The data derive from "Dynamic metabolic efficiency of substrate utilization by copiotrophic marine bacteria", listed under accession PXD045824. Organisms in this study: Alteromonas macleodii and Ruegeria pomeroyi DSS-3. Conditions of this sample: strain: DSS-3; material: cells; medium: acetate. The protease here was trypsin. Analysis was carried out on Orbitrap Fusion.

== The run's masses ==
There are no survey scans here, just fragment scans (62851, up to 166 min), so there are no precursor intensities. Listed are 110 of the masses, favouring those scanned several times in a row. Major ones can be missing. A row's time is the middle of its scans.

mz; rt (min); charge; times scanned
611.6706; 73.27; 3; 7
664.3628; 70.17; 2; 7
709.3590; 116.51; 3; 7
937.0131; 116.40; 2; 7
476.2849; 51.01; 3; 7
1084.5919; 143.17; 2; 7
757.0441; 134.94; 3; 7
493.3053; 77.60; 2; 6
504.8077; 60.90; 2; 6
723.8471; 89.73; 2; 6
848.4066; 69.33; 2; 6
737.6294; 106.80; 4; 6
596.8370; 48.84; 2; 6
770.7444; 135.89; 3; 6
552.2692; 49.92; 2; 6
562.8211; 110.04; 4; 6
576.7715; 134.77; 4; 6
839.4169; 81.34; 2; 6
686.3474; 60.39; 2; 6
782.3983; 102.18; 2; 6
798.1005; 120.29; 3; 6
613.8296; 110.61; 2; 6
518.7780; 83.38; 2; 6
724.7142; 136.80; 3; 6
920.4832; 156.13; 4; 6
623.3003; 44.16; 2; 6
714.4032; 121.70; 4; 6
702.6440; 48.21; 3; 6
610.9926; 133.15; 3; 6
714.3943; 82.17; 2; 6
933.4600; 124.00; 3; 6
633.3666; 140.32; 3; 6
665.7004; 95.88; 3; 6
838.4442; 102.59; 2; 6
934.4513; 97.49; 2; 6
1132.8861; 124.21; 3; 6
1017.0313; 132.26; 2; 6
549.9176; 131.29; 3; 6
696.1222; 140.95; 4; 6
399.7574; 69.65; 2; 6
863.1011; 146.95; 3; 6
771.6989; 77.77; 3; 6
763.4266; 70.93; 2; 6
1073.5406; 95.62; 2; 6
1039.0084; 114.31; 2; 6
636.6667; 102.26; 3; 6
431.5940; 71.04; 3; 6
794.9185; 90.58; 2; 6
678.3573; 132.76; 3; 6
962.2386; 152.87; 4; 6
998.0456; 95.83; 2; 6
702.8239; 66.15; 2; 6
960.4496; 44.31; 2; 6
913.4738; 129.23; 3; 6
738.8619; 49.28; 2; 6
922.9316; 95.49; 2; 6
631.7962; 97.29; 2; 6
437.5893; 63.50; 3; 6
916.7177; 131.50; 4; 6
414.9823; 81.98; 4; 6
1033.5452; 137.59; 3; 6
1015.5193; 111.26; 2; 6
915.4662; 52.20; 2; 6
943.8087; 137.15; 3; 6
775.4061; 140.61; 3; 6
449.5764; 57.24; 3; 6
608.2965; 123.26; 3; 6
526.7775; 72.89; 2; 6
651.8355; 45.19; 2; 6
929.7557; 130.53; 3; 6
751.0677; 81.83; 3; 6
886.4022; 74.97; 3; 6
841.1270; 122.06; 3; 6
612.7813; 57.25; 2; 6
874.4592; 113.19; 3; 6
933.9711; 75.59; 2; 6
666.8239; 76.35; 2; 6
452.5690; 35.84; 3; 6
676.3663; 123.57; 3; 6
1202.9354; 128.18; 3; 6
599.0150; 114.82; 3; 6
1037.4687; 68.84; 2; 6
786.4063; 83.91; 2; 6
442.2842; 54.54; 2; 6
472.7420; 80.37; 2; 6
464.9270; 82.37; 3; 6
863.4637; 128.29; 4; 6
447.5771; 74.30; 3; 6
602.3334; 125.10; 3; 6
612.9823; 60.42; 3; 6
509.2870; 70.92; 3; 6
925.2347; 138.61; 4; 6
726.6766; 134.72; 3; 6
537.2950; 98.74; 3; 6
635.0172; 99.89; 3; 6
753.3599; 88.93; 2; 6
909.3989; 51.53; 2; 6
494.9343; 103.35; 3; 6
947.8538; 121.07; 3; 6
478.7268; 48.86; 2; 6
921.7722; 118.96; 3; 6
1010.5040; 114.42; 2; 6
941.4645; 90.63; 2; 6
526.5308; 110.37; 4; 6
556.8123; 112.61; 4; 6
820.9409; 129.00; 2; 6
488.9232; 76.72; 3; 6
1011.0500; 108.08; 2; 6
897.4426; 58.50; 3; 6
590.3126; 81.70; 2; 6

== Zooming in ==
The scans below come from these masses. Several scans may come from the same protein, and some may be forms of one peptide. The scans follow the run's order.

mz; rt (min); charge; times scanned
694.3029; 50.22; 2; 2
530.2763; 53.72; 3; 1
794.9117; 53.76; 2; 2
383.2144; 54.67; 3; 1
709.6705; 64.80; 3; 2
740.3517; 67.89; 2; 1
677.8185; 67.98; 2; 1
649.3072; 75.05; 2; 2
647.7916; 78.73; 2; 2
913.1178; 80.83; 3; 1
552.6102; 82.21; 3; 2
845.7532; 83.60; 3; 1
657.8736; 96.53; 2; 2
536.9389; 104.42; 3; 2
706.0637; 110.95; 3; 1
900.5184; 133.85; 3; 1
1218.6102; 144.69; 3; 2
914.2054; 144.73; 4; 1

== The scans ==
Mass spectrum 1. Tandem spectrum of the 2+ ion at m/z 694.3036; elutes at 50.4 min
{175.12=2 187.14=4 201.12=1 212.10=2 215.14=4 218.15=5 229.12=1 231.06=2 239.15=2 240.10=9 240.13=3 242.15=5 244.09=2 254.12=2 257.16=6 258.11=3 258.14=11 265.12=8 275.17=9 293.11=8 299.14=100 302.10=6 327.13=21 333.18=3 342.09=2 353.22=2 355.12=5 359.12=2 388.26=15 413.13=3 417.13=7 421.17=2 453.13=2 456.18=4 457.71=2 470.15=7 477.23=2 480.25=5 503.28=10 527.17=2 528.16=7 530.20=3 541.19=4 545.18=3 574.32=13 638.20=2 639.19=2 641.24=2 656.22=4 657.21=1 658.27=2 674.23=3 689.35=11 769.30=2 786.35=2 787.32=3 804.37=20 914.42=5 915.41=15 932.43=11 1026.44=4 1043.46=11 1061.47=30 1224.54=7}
Peptide call: YYEQDDADLQK (99%)
Ions assigned: 201.12 internal DL-CO, 229.12 internal DL, 231.06 internal DD, 240.10 internal EQ-H2O, 242.15 internal LQ, 244.09 internal QD, 257.16 y2-H2O, 258.11 internal EQ, 258.14 y2-NH3, 265.12 internal YE-CO, 275.17 y2, 293.11 internal YE, 299.14 a2, 302.10 internal DDA, 327.13 b2, 359.12 internal QDD, 388.26 y3, 417.13 internal DDAD, 421.17 internal YEQ, 456.18 b3, 457.71 y8-H2O²⁺, 503.28 y4, 574.32 y5, 689.35 y6, 804.37 y7, 914.42 y8-H2O, 915.41 y8-NH3, 932.43 y8, 1043.46 y9-H2O, 1061.47 y9, 1224.54 y10

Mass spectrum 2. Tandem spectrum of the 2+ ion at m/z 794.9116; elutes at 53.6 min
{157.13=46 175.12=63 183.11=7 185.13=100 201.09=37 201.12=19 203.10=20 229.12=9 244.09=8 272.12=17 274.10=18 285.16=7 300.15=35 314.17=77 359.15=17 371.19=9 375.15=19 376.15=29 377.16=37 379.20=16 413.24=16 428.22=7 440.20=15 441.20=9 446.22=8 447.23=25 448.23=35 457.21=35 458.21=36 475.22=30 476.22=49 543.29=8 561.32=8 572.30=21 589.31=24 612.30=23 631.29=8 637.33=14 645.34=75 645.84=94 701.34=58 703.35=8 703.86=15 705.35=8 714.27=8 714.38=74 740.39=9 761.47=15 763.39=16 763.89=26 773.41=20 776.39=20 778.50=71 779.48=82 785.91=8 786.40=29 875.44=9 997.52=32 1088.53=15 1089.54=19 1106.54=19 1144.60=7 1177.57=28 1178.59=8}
Peptide call: LADQFGSRPGAVTNR (90%)
Ions assigned: 157.13 a2, 175.12 y1, 185.13 b2, 300.15 b3, 428.22 b4, 448.23 internal FGSR, 543.29 y5-NH3, 572.30 y11-H2O²⁺, 645.34 y12²⁺, 645.84 y12²⁺ isotope, 714.38 y7, 785.91 precursor-H2O²⁺, 786.40 precursor-NH3²⁺, 875.44 b8, 997.52 y10-NH3, 1144.60 y11-NH3

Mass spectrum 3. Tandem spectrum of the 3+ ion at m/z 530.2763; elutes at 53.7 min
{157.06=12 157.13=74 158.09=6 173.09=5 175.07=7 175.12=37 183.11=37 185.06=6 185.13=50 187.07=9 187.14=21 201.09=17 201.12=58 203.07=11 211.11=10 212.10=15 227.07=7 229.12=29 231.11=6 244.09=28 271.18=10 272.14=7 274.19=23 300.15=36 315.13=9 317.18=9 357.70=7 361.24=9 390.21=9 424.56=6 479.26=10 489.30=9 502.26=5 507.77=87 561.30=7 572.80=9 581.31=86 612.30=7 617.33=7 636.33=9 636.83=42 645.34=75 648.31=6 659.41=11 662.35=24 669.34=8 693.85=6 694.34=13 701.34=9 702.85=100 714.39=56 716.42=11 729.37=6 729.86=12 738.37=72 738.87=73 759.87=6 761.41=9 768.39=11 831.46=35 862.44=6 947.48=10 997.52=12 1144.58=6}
The same neutral mass as scan 2, at another charge and at about the same time. Shared peaks include scan 2's b2, b3, y1, y7 and y12²⁺.
Peptide call: LADQFGSRPGAVTNR (99%)
Ions assigned: 157.13 a2, 158.09 y1-NH3, 175.12 y1, 183.11 internal VT-H2O, 185.13 b2, 187.07 internal AD, 201.12 internal VT, 244.09 internal DQ, 272.14 y2-NH3, 300.15 b3, 315.13 internal ADQ, 357.70 y7²⁺, 390.21 y3, 479.26 y9²⁺, 507.77 y10²⁺, 572.80 y11-NH3²⁺, 581.31 y11²⁺, 617.33 y6, 636.33 y12-H2O²⁺, 636.83 y12-NH3²⁺, 645.34 y12²⁺, 693.85 y13-H2O²⁺, 694.34 y13-NH3²⁺, 702.85 y13²⁺, 714.39 y7, 729.37 y14-H2O²⁺, 729.86 y14-NH3²⁺, 738.37 y14²⁺, 738.87 y14²⁺ isotope, 997.52 y10-NH3, 1144.58 y11-NH3
Likely interfering peptide: EVDGGLQTIK, 2+, precursor 530.29. Ions: 229.12 b2, 361.24 y3, 489.30 y4, 659.41 y6, 831.46 y8

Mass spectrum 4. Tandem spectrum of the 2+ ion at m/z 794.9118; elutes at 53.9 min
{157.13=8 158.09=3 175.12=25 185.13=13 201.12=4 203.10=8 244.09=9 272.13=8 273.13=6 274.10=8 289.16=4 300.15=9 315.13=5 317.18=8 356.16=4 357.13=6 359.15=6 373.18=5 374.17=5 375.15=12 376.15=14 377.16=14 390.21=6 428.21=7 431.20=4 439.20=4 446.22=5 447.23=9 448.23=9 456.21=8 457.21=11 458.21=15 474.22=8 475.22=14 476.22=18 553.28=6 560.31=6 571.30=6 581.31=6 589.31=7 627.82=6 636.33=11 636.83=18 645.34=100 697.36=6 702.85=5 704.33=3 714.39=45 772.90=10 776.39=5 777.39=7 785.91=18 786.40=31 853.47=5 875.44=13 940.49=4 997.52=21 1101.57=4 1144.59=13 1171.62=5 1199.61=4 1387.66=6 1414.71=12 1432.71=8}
Same precursor as scan 2 and at about the same time. Recurring here: that scan's b2, b3, b4, b8, y1, y7 and y12²⁺.
Peptide call: LADQFGSRPGAVTNR (99%)
Ions assigned: 157.13 a2, 158.09 y1-NH3, 175.12 y1, 185.13 b2, 201.12 internal VT, 244.09 internal DQ, 289.16 y2, 300.15 b3, 315.13 internal ADQ, 373.18 y3-NH3, 390.21 y3, 428.21 b4, 448.23 internal FGSR, 560.31 y5, 581.31 y11²⁺, 636.33 y12-H2O²⁺, 636.83 y12-NH3²⁺, 645.34 y12²⁺, 697.36 y7-NH3, 702.85 y13²⁺, 714.39 y7, 785.91 precursor-H2O²⁺, 786.40 precursor-NH3²⁺, 875.44 b8, 940.49 y9-NH3, 997.52 y10-NH3, 1144.59 y11-NH3, 1171.62 a12, 1199.61 b12, 1387.66 y13-NH3, 1414.71 b14

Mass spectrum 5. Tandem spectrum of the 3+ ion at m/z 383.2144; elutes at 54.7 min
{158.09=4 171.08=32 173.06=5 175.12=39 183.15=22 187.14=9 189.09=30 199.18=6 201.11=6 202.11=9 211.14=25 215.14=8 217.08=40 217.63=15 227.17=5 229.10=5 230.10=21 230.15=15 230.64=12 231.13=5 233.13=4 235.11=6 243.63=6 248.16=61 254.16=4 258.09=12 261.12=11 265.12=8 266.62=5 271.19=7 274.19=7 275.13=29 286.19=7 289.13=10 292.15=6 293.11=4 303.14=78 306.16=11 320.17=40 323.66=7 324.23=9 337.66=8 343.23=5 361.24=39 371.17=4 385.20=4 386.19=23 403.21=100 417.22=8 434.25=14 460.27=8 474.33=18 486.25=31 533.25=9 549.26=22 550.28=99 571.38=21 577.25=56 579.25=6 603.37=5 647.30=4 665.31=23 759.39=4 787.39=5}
Peptide call: YRPC[+57.0215]PLLTK (99%)
Ions assigned: 230.15 y2-H2O, 231.13 y2-NH3, 248.16 y2, 286.19 y5²⁺, 289.13 b4²⁺, 303.14 b2-NH3, 320.17 b2, 324.23 internal PLL, 337.66 b5²⁺, 343.23 y3-H2O, 361.24 y3, 371.17 internal C[+57.0215]PL, 417.22 b3, 474.33 y4, 549.26 a4, 571.38 y5, 577.25 b4, 759.39 a6, 787.39 b6

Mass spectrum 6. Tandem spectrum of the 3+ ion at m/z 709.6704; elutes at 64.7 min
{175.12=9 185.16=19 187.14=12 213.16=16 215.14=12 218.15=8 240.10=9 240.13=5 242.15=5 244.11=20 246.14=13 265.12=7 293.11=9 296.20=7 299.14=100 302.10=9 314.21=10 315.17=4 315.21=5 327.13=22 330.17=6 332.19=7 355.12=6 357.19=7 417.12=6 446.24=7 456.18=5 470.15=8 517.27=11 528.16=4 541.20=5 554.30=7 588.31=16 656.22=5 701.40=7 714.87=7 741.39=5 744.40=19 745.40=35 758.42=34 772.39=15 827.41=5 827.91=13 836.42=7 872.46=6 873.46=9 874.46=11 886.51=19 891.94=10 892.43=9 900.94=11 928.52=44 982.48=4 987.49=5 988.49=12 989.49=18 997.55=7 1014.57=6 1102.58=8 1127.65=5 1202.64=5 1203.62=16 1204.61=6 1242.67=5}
Relative to scan 1, the neutral mass is about 739.40 Da heavier. The peaks in common include scan 1's b2 and b3. Shifted by that mass: that scan's y2 to 1014.57 (y10 here), y3 to 1127.65 (y11 here), y4 to 1242.67 (y12 here).
Peptide call: YYEQDDADLQKGLAANNAK (99%)
Ions assigned: 218.15 y2, 242.15 internal LQ, 265.12 internal YE-CO, 293.11 internal YE, 299.14 a2, 302.10 internal DDA, 315.17 y3-NH3, 327.13 b2, 332.19 y3, 417.12 internal DDAD, 446.24 y4, 456.18 b3, 517.27 y5, 588.31 y6, 701.40 y7, 714.87 y14²⁺, 741.39 y8-NH3, 758.42 y8, 772.39 y15²⁺, 827.41 y16-H2O²⁺, 827.91 y16-NH3²⁺, 836.42 y16²⁺, 886.51 y9, 891.94 y17-H2O²⁺, 892.43 y17-NH3²⁺, 900.94 y17²⁺, 982.48 y18²⁺, 997.55 y10-NH3, 1014.57 y10, 1127.65 y11, 1242.67 y12

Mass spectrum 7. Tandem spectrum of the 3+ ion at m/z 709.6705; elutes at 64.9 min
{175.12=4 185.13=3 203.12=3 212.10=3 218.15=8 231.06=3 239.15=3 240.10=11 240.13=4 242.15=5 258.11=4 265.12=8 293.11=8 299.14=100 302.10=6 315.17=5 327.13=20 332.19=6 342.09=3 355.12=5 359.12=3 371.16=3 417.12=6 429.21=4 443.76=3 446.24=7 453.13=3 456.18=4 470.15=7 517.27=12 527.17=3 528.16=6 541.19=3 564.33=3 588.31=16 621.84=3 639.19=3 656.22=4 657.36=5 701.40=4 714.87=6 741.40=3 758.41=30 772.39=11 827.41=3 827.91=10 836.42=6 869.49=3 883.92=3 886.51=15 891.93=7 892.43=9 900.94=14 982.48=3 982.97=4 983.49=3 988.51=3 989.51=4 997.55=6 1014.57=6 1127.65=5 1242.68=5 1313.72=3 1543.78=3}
The same precursor as scan 6 and at about the same time. Recurring here: that scan's y10, y11, y12, y14²⁺, y15²⁺, y16²⁺, y17²⁺ and y18²⁺.
Peptide call: YYEQDDADLQKGLAANNAK (99%)
Ions assigned: 185.13 internal LA, 218.15 y2, 231.06 internal DD, 240.10 internal EQ-H2O, 242.15 internal LQ, 258.11 internal EQ, 265.12 internal YE-CO, 293.11 internal YE, 299.14 a2, 302.10 internal DDA, 315.17 y3-NH3, 327.13 b2, 332.19 y3, 359.12 internal QDD, 371.16 internal AANN, 417.12 internal DDAD, 429.21 y4-NH3, 443.76 y9²⁺, 446.24 y4, 456.18 b3, 517.27 y5, 564.33 y11²⁺, 588.31 y6, 621.84 y12²⁺, 657.36 y13²⁺, 701.40 y7, 714.87 y14²⁺, 758.41 y8, 772.39 y15²⁺, 827.41 y16-H2O²⁺, 827.91 y16-NH3²⁺, 836.42 y16²⁺, 869.49 y9-NH3, 886.51 y9, 891.93 y17-H2O²⁺, 892.43 y17-NH3²⁺, 900.94 y17²⁺, 982.48 y18²⁺, 982.97 y18²⁺ isotope, 997.55 y10-NH3, 1014.57 y10, 1127.65 y11, 1242.68 y12, 1313.72 y13, 1543.78 y15

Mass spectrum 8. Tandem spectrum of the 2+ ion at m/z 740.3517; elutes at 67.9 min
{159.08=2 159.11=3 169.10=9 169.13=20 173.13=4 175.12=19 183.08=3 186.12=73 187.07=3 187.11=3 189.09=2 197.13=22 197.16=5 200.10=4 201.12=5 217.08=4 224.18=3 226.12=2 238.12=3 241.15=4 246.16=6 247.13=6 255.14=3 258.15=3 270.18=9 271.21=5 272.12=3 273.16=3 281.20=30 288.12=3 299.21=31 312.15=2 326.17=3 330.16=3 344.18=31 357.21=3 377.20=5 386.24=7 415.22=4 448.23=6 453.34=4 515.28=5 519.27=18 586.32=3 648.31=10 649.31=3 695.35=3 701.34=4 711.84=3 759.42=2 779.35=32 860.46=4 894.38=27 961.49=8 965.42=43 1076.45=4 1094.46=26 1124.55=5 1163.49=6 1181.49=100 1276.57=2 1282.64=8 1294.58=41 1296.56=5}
Peptide call: GKISEADMEAAMAR (99%)
Ions assigned: 159.08 internal AD-CO, 169.10 b2-NH3, 173.13 internal IS-CO, 175.12 y1, 186.12 b2, 187.07 internal AD, 189.09 internal SE-CO, 201.12 internal IS, 217.08 internal SE, 246.16 y2, 271.21 a3, 272.12 internal EAA, 281.20 b3-H2O, 288.12 internal SEA, 299.21 b3, 312.15 internal ISE-H2O, 330.16 internal ISE, 377.20 y3, 386.24 b4, 448.23 y4, 515.28 b5, 519.27 y5, 586.32 b6, 648.31 y6, 701.34 b7, 711.84 y13²⁺, 779.35 y7, 894.38 y8, 965.42 y9, 1076.45 y10-H2O, 1094.46 y10, 1163.49 y11-H2O, 1181.49 y11, 1276.57 y12-H2O, 1294.58 y12

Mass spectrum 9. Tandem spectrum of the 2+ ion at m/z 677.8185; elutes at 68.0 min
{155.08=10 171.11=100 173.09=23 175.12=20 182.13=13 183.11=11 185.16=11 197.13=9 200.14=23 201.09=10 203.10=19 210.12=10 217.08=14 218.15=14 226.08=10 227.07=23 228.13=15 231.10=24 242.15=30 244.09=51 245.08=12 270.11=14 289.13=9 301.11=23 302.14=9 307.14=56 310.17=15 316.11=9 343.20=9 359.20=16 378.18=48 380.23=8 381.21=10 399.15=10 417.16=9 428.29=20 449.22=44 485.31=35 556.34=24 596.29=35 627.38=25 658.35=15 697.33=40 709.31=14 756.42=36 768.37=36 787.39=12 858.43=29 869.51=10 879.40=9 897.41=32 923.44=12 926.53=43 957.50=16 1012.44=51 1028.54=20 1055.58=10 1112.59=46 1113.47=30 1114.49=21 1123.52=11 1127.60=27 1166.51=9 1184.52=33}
Peptide call: GIATDEATFAAC[+57.0215]K (99%)
Ions assigned: 171.11 b2, 242.15 b3, 289.13 y2-H2O, 302.14 internal EAT, 307.14 y2, 316.11 internal DEA, 343.20 b4, 378.18 y3, 417.16 internal ATDE, 449.22 y4, 596.29 y5, 697.33 y6, 768.37 y7, 879.40 y8-H2O, 897.41 y8, 1012.44 y9, 1166.51 y11-H2O, 1184.52 y11
Likely interfering peptide: DQGEGLEAAGPLAK, 2+, precursor 678.34. Ions: 218.15 y2, 244.09 b2, 301.11 b3, 428.29 y4, 485.31 y5, 556.34 y6, 627.38 y7, 756.42 y8, 869.51 y9, 926.53 y10, 1055.58 y11, 1112.59 y12

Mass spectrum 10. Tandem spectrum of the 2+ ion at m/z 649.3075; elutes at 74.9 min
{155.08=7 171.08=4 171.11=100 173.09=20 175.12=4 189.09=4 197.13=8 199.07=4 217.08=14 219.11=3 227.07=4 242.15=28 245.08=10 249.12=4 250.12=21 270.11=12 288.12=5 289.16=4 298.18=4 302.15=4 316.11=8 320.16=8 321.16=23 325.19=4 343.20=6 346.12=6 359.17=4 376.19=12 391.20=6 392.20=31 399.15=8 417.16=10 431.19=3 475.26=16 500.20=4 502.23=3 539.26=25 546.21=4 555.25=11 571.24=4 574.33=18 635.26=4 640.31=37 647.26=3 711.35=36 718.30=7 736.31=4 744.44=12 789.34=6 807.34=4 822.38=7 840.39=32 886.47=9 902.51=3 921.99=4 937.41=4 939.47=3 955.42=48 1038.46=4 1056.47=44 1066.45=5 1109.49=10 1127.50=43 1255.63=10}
Against scan 9, the neutral mass is about 57.02 Da lighter. Recurring here: that scan's b2, b3 and b4. Moved by the same mass: that scan's y2 to 250.12, y3 to 321.16, y4 to 392.20, y5 to 539.26, y6 to 640.31.
Peptide call: GIATDEATFAACK (99%)
Ions assigned: 155.08 internal AT-H2O, 171.11 b2, 173.09 internal AT, 189.09 internal TD-CO, 199.07 internal TD-H2O, 217.08 internal TD, 219.11 internal FA, 227.07 internal DE-H2O, 242.15 b3, 245.08 internal DE, 249.12 internal TF, 250.12 y2, 270.11 internal ATD-H2O, 288.12 internal ATD, 302.15 internal ATF-H2O, 316.11 internal DEA, 320.16 internal ATF, 321.16 y3, 325.19 b4-H2O, 343.20 b4, 346.12 internal TDE, 391.20 internal ATFA, 392.20 y4, 417.16 internal ATDE, 539.26 y5, 555.25 y11-H2O²⁺, 640.31 y6, 711.35 y7, 822.38 y8-H2O, 840.39 y8, 937.41 y9-H2O, 955.42 y9, 1038.46 y10-H2O, 1056.47 y10, 1109.49 y11-H2O, 1127.50 y11

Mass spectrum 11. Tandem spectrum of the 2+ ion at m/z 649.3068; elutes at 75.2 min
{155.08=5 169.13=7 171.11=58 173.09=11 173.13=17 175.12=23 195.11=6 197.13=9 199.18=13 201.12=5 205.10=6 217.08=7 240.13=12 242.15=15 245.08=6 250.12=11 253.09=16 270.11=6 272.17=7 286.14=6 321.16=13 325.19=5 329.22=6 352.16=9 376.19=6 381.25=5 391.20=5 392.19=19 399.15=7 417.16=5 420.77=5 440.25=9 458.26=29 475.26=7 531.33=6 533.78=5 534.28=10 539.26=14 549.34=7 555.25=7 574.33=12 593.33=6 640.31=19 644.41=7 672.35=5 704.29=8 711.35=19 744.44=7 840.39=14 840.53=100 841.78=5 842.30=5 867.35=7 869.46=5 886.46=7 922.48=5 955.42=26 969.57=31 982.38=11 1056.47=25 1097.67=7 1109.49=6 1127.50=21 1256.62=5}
The same precursor as scan 10 and at about the same time. Recurring here: scan 10's y4, y5, y6, y7, y8, y9, y10 and y11.
Peptide call: GIATDEATFAACK (99%)
Ions assigned: 171.11 b2, 242.15 b3, 250.12 y2, 321.16 y3, 325.19 b4-H2O, 391.20 internal ATFA, 392.19 y4, 417.16 internal ATDE, 539.26 y5, 555.25 y11-H2O²⁺, 640.31 y6, 711.35 y7, 840.39 y8, 955.42 y9, 1056.47 y10, 1109.49 y11-H2O, 1127.50 y11

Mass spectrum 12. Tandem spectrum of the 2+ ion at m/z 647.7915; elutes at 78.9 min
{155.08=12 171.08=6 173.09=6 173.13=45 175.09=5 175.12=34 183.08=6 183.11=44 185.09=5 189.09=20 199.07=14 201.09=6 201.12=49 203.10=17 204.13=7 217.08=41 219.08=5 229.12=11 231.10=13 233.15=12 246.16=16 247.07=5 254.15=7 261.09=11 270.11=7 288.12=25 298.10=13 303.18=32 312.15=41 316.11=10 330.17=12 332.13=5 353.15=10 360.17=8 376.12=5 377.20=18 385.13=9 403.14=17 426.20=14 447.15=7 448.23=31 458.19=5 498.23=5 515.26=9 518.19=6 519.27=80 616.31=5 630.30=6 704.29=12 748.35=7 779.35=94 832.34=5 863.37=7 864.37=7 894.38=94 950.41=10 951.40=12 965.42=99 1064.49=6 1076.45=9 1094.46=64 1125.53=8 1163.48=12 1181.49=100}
Relative to scan 8, this peptide measures about 185.12 Da lighter. Shared peaks include that scan's y3, y4, y5, y7, y8, y9, y10 and y11. Moved by the same mass: that scan's b4 to 201.12 (b2 here), b5 to 330.17 (b3 here).
Peptide call: ISEADMEAAMAR (99%)
Ions assigned: 173.09 internal EA-CO, 173.13 a2, 175.12 y1, 183.08 internal EA-H2O, 183.11 b2-H2O, 189.09 internal SE-CO, 199.07 internal SE-H2O, 201.09 internal EA, 201.12 b2, 217.08 internal SE, 219.08 internal DM-CO, 246.16 y2, 247.07 internal DM, 261.09 internal ME, 270.11 internal SEA-H2O, 288.12 internal SEA, 298.10 internal EAD-H2O, 312.15 b3-H2O, 316.11 internal EAD, 330.17 b3, 332.13 internal MEA, 360.17 y3-NH3, 376.12 internal DME, 377.20 y3, 403.14 internal SEAD, 447.15 internal EADM, 448.23 y4, 519.27 y5, 630.30 y6-H2O, 779.35 y7, 894.38 y8, 965.42 y9, 1076.45 y10-H2O, 1094.46 y10, 1163.48 y11-H2O, 1181.49 y11

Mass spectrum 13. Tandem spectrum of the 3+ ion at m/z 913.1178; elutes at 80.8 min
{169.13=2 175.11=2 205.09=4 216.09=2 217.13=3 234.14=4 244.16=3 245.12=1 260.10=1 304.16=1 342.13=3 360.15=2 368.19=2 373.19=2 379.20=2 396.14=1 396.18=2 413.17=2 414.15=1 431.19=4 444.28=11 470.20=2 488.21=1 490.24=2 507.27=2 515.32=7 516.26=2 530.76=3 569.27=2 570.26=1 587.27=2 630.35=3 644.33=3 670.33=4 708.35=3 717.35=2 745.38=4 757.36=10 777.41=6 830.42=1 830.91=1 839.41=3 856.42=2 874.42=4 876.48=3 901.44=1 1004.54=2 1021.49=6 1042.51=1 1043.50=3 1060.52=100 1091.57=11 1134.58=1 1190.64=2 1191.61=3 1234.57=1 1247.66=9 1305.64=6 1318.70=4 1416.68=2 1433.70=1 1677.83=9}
Peptide call: none found

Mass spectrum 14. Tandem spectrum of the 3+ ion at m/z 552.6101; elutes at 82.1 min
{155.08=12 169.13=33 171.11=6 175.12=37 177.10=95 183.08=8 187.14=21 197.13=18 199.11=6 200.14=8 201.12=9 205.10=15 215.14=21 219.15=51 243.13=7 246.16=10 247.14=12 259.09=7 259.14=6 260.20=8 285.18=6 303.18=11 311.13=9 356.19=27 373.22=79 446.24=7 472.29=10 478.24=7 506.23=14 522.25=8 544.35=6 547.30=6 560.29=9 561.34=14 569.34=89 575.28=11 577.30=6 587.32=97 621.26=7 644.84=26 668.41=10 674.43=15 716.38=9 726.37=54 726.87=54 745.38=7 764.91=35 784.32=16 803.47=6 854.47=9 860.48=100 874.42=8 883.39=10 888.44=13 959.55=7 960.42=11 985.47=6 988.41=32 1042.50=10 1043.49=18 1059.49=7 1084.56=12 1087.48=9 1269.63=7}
Peptide call: GFYDYRGEVPVPTR (99%)
Ions assigned: 169.13 internal VP-CO, 171.11 internal PT-CO, 175.12 y1, 177.10 a2, 197.13 internal VP, 199.11 internal PT, 205.10 b2, 259.14 y2-NH3, 356.19 y3-NH3, 373.22 y3, 472.29 y4, 506.23 internal YRGE, 569.34 y5, 587.32 y10²⁺, 644.84 y11²⁺, 668.41 y6, 726.37 y12²⁺, 726.87 y12²⁺ isotope, 854.47 y8, 960.42 a8, 988.41 b8, 1059.49 a9, 1087.48 b9

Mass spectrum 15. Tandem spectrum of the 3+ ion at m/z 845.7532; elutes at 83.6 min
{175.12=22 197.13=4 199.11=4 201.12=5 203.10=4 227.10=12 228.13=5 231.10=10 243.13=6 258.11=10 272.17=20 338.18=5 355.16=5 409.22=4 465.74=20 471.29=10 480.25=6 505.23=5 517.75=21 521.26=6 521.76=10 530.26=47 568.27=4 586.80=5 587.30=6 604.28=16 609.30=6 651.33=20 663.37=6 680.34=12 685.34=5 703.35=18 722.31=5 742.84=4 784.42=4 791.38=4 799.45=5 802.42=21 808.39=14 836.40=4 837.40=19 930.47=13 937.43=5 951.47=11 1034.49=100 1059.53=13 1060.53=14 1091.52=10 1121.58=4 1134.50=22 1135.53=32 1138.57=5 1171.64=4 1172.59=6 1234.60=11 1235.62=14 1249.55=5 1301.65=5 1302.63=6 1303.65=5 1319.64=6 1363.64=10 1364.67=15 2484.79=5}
Peptide call: ETHHVVVQELEVTPEQAEAAYR (99%)
Ions assigned: 175.12 y1, 199.11 internal TP, 201.12 internal VT, 203.10 a2, 227.10 internal PE, 228.13 internal VQ, 231.10 b2, 243.13 internal EL, 258.11 internal QE, 338.18 y2, 355.16 internal PEQ, 409.22 y3, 465.74 b8²⁺, 480.25 y4, 517.75 y9²⁺, 521.26 b9-H2O²⁺, 521.76 b9-NH3²⁺, 530.26 b9²⁺, 568.27 y10²⁺, 586.80 b10²⁺, 587.30 b10²⁺ isotope, 604.28 b5, 609.30 y5, 651.33 b11²⁺, 680.34 y6, 685.34 b6-H2O, 703.35 b6, 784.42 b7-H2O, 791.38 y7-NH3, 802.42 b7, 808.39 y7, 930.47 b8, 937.43 y8, 1034.49 y9, 1059.53 b9, 1060.53 b9 isotope, 1135.53 y10, 1172.59 b10, 1234.60 y11, 1301.65 b11, 1363.64 y12

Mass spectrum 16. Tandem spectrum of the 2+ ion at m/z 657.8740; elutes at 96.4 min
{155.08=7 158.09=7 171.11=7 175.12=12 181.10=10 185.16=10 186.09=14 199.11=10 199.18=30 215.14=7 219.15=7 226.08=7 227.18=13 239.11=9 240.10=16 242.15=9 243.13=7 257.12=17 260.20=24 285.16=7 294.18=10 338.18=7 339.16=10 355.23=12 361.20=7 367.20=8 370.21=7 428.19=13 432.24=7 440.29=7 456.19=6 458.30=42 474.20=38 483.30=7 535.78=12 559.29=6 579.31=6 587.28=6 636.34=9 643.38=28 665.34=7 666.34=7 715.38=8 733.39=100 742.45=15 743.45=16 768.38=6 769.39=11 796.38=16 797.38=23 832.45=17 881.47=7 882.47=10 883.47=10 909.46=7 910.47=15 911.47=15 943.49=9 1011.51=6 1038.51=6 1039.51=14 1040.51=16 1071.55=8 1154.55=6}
Peptide call: LLQQVPGFGDIK (99%)
Ions assigned: 199.18 a2, 227.18 b2, 260.20 y2, 355.23 b3, 367.20 y7²⁺, 370.21 internal LQQ, 432.24 y4, 474.20 internal PGFGD, 535.78 y10-H2O²⁺, 579.31 y5, 587.28 internal PGFGDI, 636.34 y6, 715.38 y7-H2O, 733.39 y7, 832.45 y8, 943.49 y9-NH3, 1071.55 y10-NH3

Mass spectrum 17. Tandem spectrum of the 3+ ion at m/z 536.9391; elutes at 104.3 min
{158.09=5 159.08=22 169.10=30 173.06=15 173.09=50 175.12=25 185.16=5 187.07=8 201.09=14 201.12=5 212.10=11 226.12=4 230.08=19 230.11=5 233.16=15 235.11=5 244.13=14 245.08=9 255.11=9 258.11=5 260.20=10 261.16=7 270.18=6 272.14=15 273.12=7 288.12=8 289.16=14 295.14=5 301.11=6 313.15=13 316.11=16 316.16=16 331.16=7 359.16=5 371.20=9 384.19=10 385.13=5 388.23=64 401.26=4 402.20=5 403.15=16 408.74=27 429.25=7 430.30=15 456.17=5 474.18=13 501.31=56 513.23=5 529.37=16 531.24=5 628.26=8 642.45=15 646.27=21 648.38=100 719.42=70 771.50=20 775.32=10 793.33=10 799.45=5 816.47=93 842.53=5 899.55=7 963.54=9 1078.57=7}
Peptide call: TAASAEDFPAFIVNR (99%)
Ions assigned: 158.09 y1-NH3, 159.08 internal AS, 169.10 internal PA, 173.09 b2, 175.12 y1, 201.09 internal AE, 212.10 internal AAS-H2O, 226.12 b3-H2O, 230.11 internal AAS, 233.16 internal FI-CO, 244.13 b3, 245.08 internal ED, 261.16 internal FI, 272.14 y2-NH3, 288.12 internal SAE, 289.16 y2, 313.15 b4-H2O, 316.11 internal AED, 316.16 internal FPA, 331.16 b4, 359.16 internal ASAE, 371.20 y3-NH3, 384.19 b5-H2O, 388.23 y3, 402.20 b5, 403.15 internal SAED, 408.74 y7²⁺, 429.25 internal PAFI, 501.31 y4, 513.23 b6-H2O, 531.24 b6, 628.26 b7-H2O, 646.27 b7, 648.38 y5, 719.42 y6, 775.32 b8-H2O, 793.33 b8, 799.45 y7-NH3, 816.47 y7, 963.54 y8, 1078.57 y9

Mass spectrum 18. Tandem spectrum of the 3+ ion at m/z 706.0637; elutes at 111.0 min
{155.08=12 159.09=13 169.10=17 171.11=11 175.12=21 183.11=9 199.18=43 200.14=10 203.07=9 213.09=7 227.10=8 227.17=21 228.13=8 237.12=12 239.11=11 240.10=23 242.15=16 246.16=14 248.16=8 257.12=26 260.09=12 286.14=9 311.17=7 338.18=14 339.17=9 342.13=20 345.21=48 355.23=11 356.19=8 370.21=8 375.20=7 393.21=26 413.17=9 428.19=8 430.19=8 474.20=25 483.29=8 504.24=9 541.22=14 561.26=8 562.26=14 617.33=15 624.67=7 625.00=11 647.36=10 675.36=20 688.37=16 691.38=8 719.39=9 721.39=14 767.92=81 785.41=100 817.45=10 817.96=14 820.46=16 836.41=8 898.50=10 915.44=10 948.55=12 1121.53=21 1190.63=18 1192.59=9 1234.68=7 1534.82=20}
Against scan 16, the neutral mass is about 801.44 Da heavier. Recurring here: that scan's b2 and b3. Moved by the same mass, divided by the ion's charge: scan 16's y7 to 1534.82 (y14 here), y7²⁺ to 767.92 (y14²⁺ here).
Peptide call: LLQQVPGFGDIKVTFQPTK (99%)
Ions assigned: 199.18 a2, 227.17 b2, 228.13 y4-H2O²⁺, 248.16 y2, 286.14 internal GDI, 345.21 y3, 355.23 b3, 356.19 internal QQV, 370.21 internal LQQ, 474.20 internal PGFGD, 483.29 b4, 719.39 y13²⁺, 721.39 y6, 767.92 y14²⁺, 817.45 y15²⁺, 817.96 y15²⁺ isotope, 820.46 y7, 948.55 y8, 1534.82 y14

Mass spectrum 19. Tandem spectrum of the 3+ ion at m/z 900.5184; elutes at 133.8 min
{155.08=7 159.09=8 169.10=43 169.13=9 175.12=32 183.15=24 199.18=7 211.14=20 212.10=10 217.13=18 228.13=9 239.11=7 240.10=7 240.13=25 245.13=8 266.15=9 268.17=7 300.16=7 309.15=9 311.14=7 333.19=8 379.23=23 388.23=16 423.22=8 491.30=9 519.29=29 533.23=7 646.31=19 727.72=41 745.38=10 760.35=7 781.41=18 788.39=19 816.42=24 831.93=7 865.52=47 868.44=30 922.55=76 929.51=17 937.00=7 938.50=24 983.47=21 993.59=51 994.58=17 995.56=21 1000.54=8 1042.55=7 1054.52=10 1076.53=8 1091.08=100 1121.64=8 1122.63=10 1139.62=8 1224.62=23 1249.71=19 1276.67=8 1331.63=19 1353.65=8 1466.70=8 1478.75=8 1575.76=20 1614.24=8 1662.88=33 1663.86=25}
Peptide call: LSLTATGDLPAVVLVQQAGPGPILAAAR (90%)
Ions assigned: 175.12 y1, 212.10 internal GPG, 268.17 internal PAV, 309.15 internal GPGP, 388.23 y4, 865.52 y9, 922.55 y10, 993.59 y11, 1121.64 y12, 1122.63 y12 isotope, 1139.62 b12, 1249.71 y13
Likely interfering peptide: AAPAPLPPNPLPVIEGLADSPLHQMR, 3+, precursor 901.15. Ions: 240.13 b3, 781.41 y6, 868.44 y7, 983.47 y8, 1224.62 y11

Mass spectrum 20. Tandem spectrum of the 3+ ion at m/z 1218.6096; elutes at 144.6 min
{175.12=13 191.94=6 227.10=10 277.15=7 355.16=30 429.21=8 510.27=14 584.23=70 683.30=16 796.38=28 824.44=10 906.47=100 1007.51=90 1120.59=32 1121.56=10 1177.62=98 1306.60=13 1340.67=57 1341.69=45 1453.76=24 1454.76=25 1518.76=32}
Peptide call: VIFDPAGSFWADIVPEQNDVLYGITPAVETAYR (90%)
Ions assigned: 175.12 y1, 227.10 internal PE, 277.15 internal LY, 355.16 internal PEQ, 510.27 y4, 584.23 internal PEQND, 683.30 internal PEQNDV, 906.47 y8, 1007.51 y9, 1120.59 y10, 1177.62 y11, 1306.60 b12, 1340.67 y12, 1453.76 y13, 1454.76 y13 isotope, 1518.76 b14

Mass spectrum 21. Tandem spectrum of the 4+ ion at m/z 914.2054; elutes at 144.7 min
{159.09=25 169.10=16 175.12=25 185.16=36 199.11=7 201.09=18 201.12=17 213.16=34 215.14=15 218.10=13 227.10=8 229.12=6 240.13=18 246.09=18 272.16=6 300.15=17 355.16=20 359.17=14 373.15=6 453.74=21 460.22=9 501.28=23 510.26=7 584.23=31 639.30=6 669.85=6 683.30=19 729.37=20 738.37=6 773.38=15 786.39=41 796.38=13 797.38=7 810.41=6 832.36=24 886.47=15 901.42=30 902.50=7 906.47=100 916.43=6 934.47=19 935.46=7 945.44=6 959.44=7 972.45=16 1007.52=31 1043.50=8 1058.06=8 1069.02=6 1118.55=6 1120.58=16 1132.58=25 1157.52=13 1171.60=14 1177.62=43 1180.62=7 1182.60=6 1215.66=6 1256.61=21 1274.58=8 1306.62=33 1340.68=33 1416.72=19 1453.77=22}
The same neutral mass as scan 20, at another charge and at about the same time. Recurring here: that scan's y1, y4, y8, y9, y10, y11, y12 and y13.
Peptide call: VIFDPAGSFWADIVPEQNDVLYGITPAVETAYR (90%)
Ions assigned: 159.09 Imm-W, 169.10 internal PA, 175.12 y1, 185.16 a2, 199.11 internal TP, 201.12 internal DI-CO, 213.16 b2, 215.14 internal IT, 227.10 internal PE, 229.12 internal DI, 272.16 internal GIT, 300.15 internal ADI, 355.16 internal PEQ, 373.15 internal WAD, 453.74 y8²⁺, 460.22 internal PAGSF, 510.26 y4, 584.23 internal PEQND, 639.30 y5, 683.30 internal PEQNDV, 738.37 y6, 906.47 y8, 934.47 b9, 1007.52 y9, 1120.58 y10, 1177.62 y11, 1306.62 b12, 1340.68 y12, 1453.77 y13

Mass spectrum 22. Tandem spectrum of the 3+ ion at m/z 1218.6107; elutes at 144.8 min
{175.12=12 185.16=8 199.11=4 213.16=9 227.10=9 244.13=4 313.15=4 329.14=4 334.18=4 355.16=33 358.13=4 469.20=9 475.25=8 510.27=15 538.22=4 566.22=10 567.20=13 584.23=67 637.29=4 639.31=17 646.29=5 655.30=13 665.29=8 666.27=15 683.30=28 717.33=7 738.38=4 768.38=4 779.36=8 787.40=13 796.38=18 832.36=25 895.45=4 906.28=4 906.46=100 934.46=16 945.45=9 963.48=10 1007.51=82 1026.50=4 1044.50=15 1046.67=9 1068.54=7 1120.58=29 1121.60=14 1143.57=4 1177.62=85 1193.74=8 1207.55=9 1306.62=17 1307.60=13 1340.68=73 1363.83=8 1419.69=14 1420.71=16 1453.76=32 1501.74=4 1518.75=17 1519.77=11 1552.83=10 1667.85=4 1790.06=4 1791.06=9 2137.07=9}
Same precursor as scan 20 and at about the same time. The peaks in common include that scan's b14, y1, y4, y8, y9, y11, y12 and y13.
Peptide call: VIFDPAGSFWADIVPEQNDVLYGITPAVETAYR (99%)
Ions assigned: 175.12 y1, 185.16 a2, 199.11 internal TP, 213.16 b2, 227.10 internal PE, 313.15 internal PAGS, 329.14 internal NDV, 334.18 internal LYG, 355.16 internal PEQ, 358.13 internal QND, 469.20 internal PEQN, 475.25 b4, 510.27 y4, 584.23 internal PEQND, 639.31 y5, 646.29 internal PAGSFW, 683.30 internal PEQNDV, 738.38 y6, 906.46 y8, 934.46 b9, 1007.51 y9, 1068.54 y19²⁺, 1177.62 y11, 1306.62 b12, 1340.68 y12, 1419.69 b13, 1453.76 y13, 1518.75 b14, 1552.83 y14, 1667.85 y15

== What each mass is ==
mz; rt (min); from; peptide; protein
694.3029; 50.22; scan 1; YYEQDDADLQK; Lipoprotein, putative (Q5LX94)
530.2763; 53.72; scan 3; LADQFGSRPGAVTNR; Lipoprotein, putative (Q5LX94)
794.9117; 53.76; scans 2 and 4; LADQFGSRPGAVTNR; Lipoprotein, putative (Q5LX94)
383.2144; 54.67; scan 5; YRPC[+57.0215]PLLTK; bhbD
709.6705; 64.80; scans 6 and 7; YYEQDDADLQKGLAANNAK; Lipoprotein, putative (Q5LX94)
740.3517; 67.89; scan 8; GKISEADMEAAMAR; bhbD
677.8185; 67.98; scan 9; GIATDEATFAAC[+57.0215]K; bhbD
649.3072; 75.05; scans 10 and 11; GIATDEATFAACK; bhbD
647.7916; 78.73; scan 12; ISEADMEAAMAR; bhbD
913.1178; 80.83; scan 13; not assigned; -
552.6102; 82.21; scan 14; GFYDYRGEVPVPTR; bhbD
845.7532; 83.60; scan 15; ETHHVVVQELEVTPEQAEAAYR; Lipoprotein, putative (Q5LX94)
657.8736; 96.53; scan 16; LLQQVPGFGDIK; Lipoprotein, putative (Q5LX94)
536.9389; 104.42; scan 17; TAASAEDFPAFIVNR; bhbD
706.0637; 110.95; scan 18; LLQQVPGFGDIKVTFQPTK; Lipoprotein, putative (Q5LX94)
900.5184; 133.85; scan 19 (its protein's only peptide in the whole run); LSLTATGDLPAVVLVQQAGPGPILAAAR; DUF1223 domain-containing protein (Q5LR21) (rests on one peptide)
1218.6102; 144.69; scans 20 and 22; VIFDPAGSFWADIVPEQNDVLYGITPAVETAYR; Lipoprotein, putative (Q5LX94)
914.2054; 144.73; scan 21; VIFDPAGSFWADIVPEQNDVLYGITPAVETAYR; Lipoprotein, putative (Q5LX94)

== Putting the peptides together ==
- Scans 1, 2, 3, 4, 6, 7, 15, 16, 18, 20, 21 and 22: 7 peptides of Lipoprotein, putative (SPO0304, Q5LX94). These scans cover residues 69-101, 107-128 and 148-200 of its 205 residues.
- Scans 5, 8, 9, 10, 11, 12, 14 and 17: 6 peptides of 3-hydroxybutyryl-CoA dehydrogenase (bhbD, Q5LVI4). These scans cover residues 57-70, 156-168, 177-191, 256-264 and 278-291 of its 291 residues.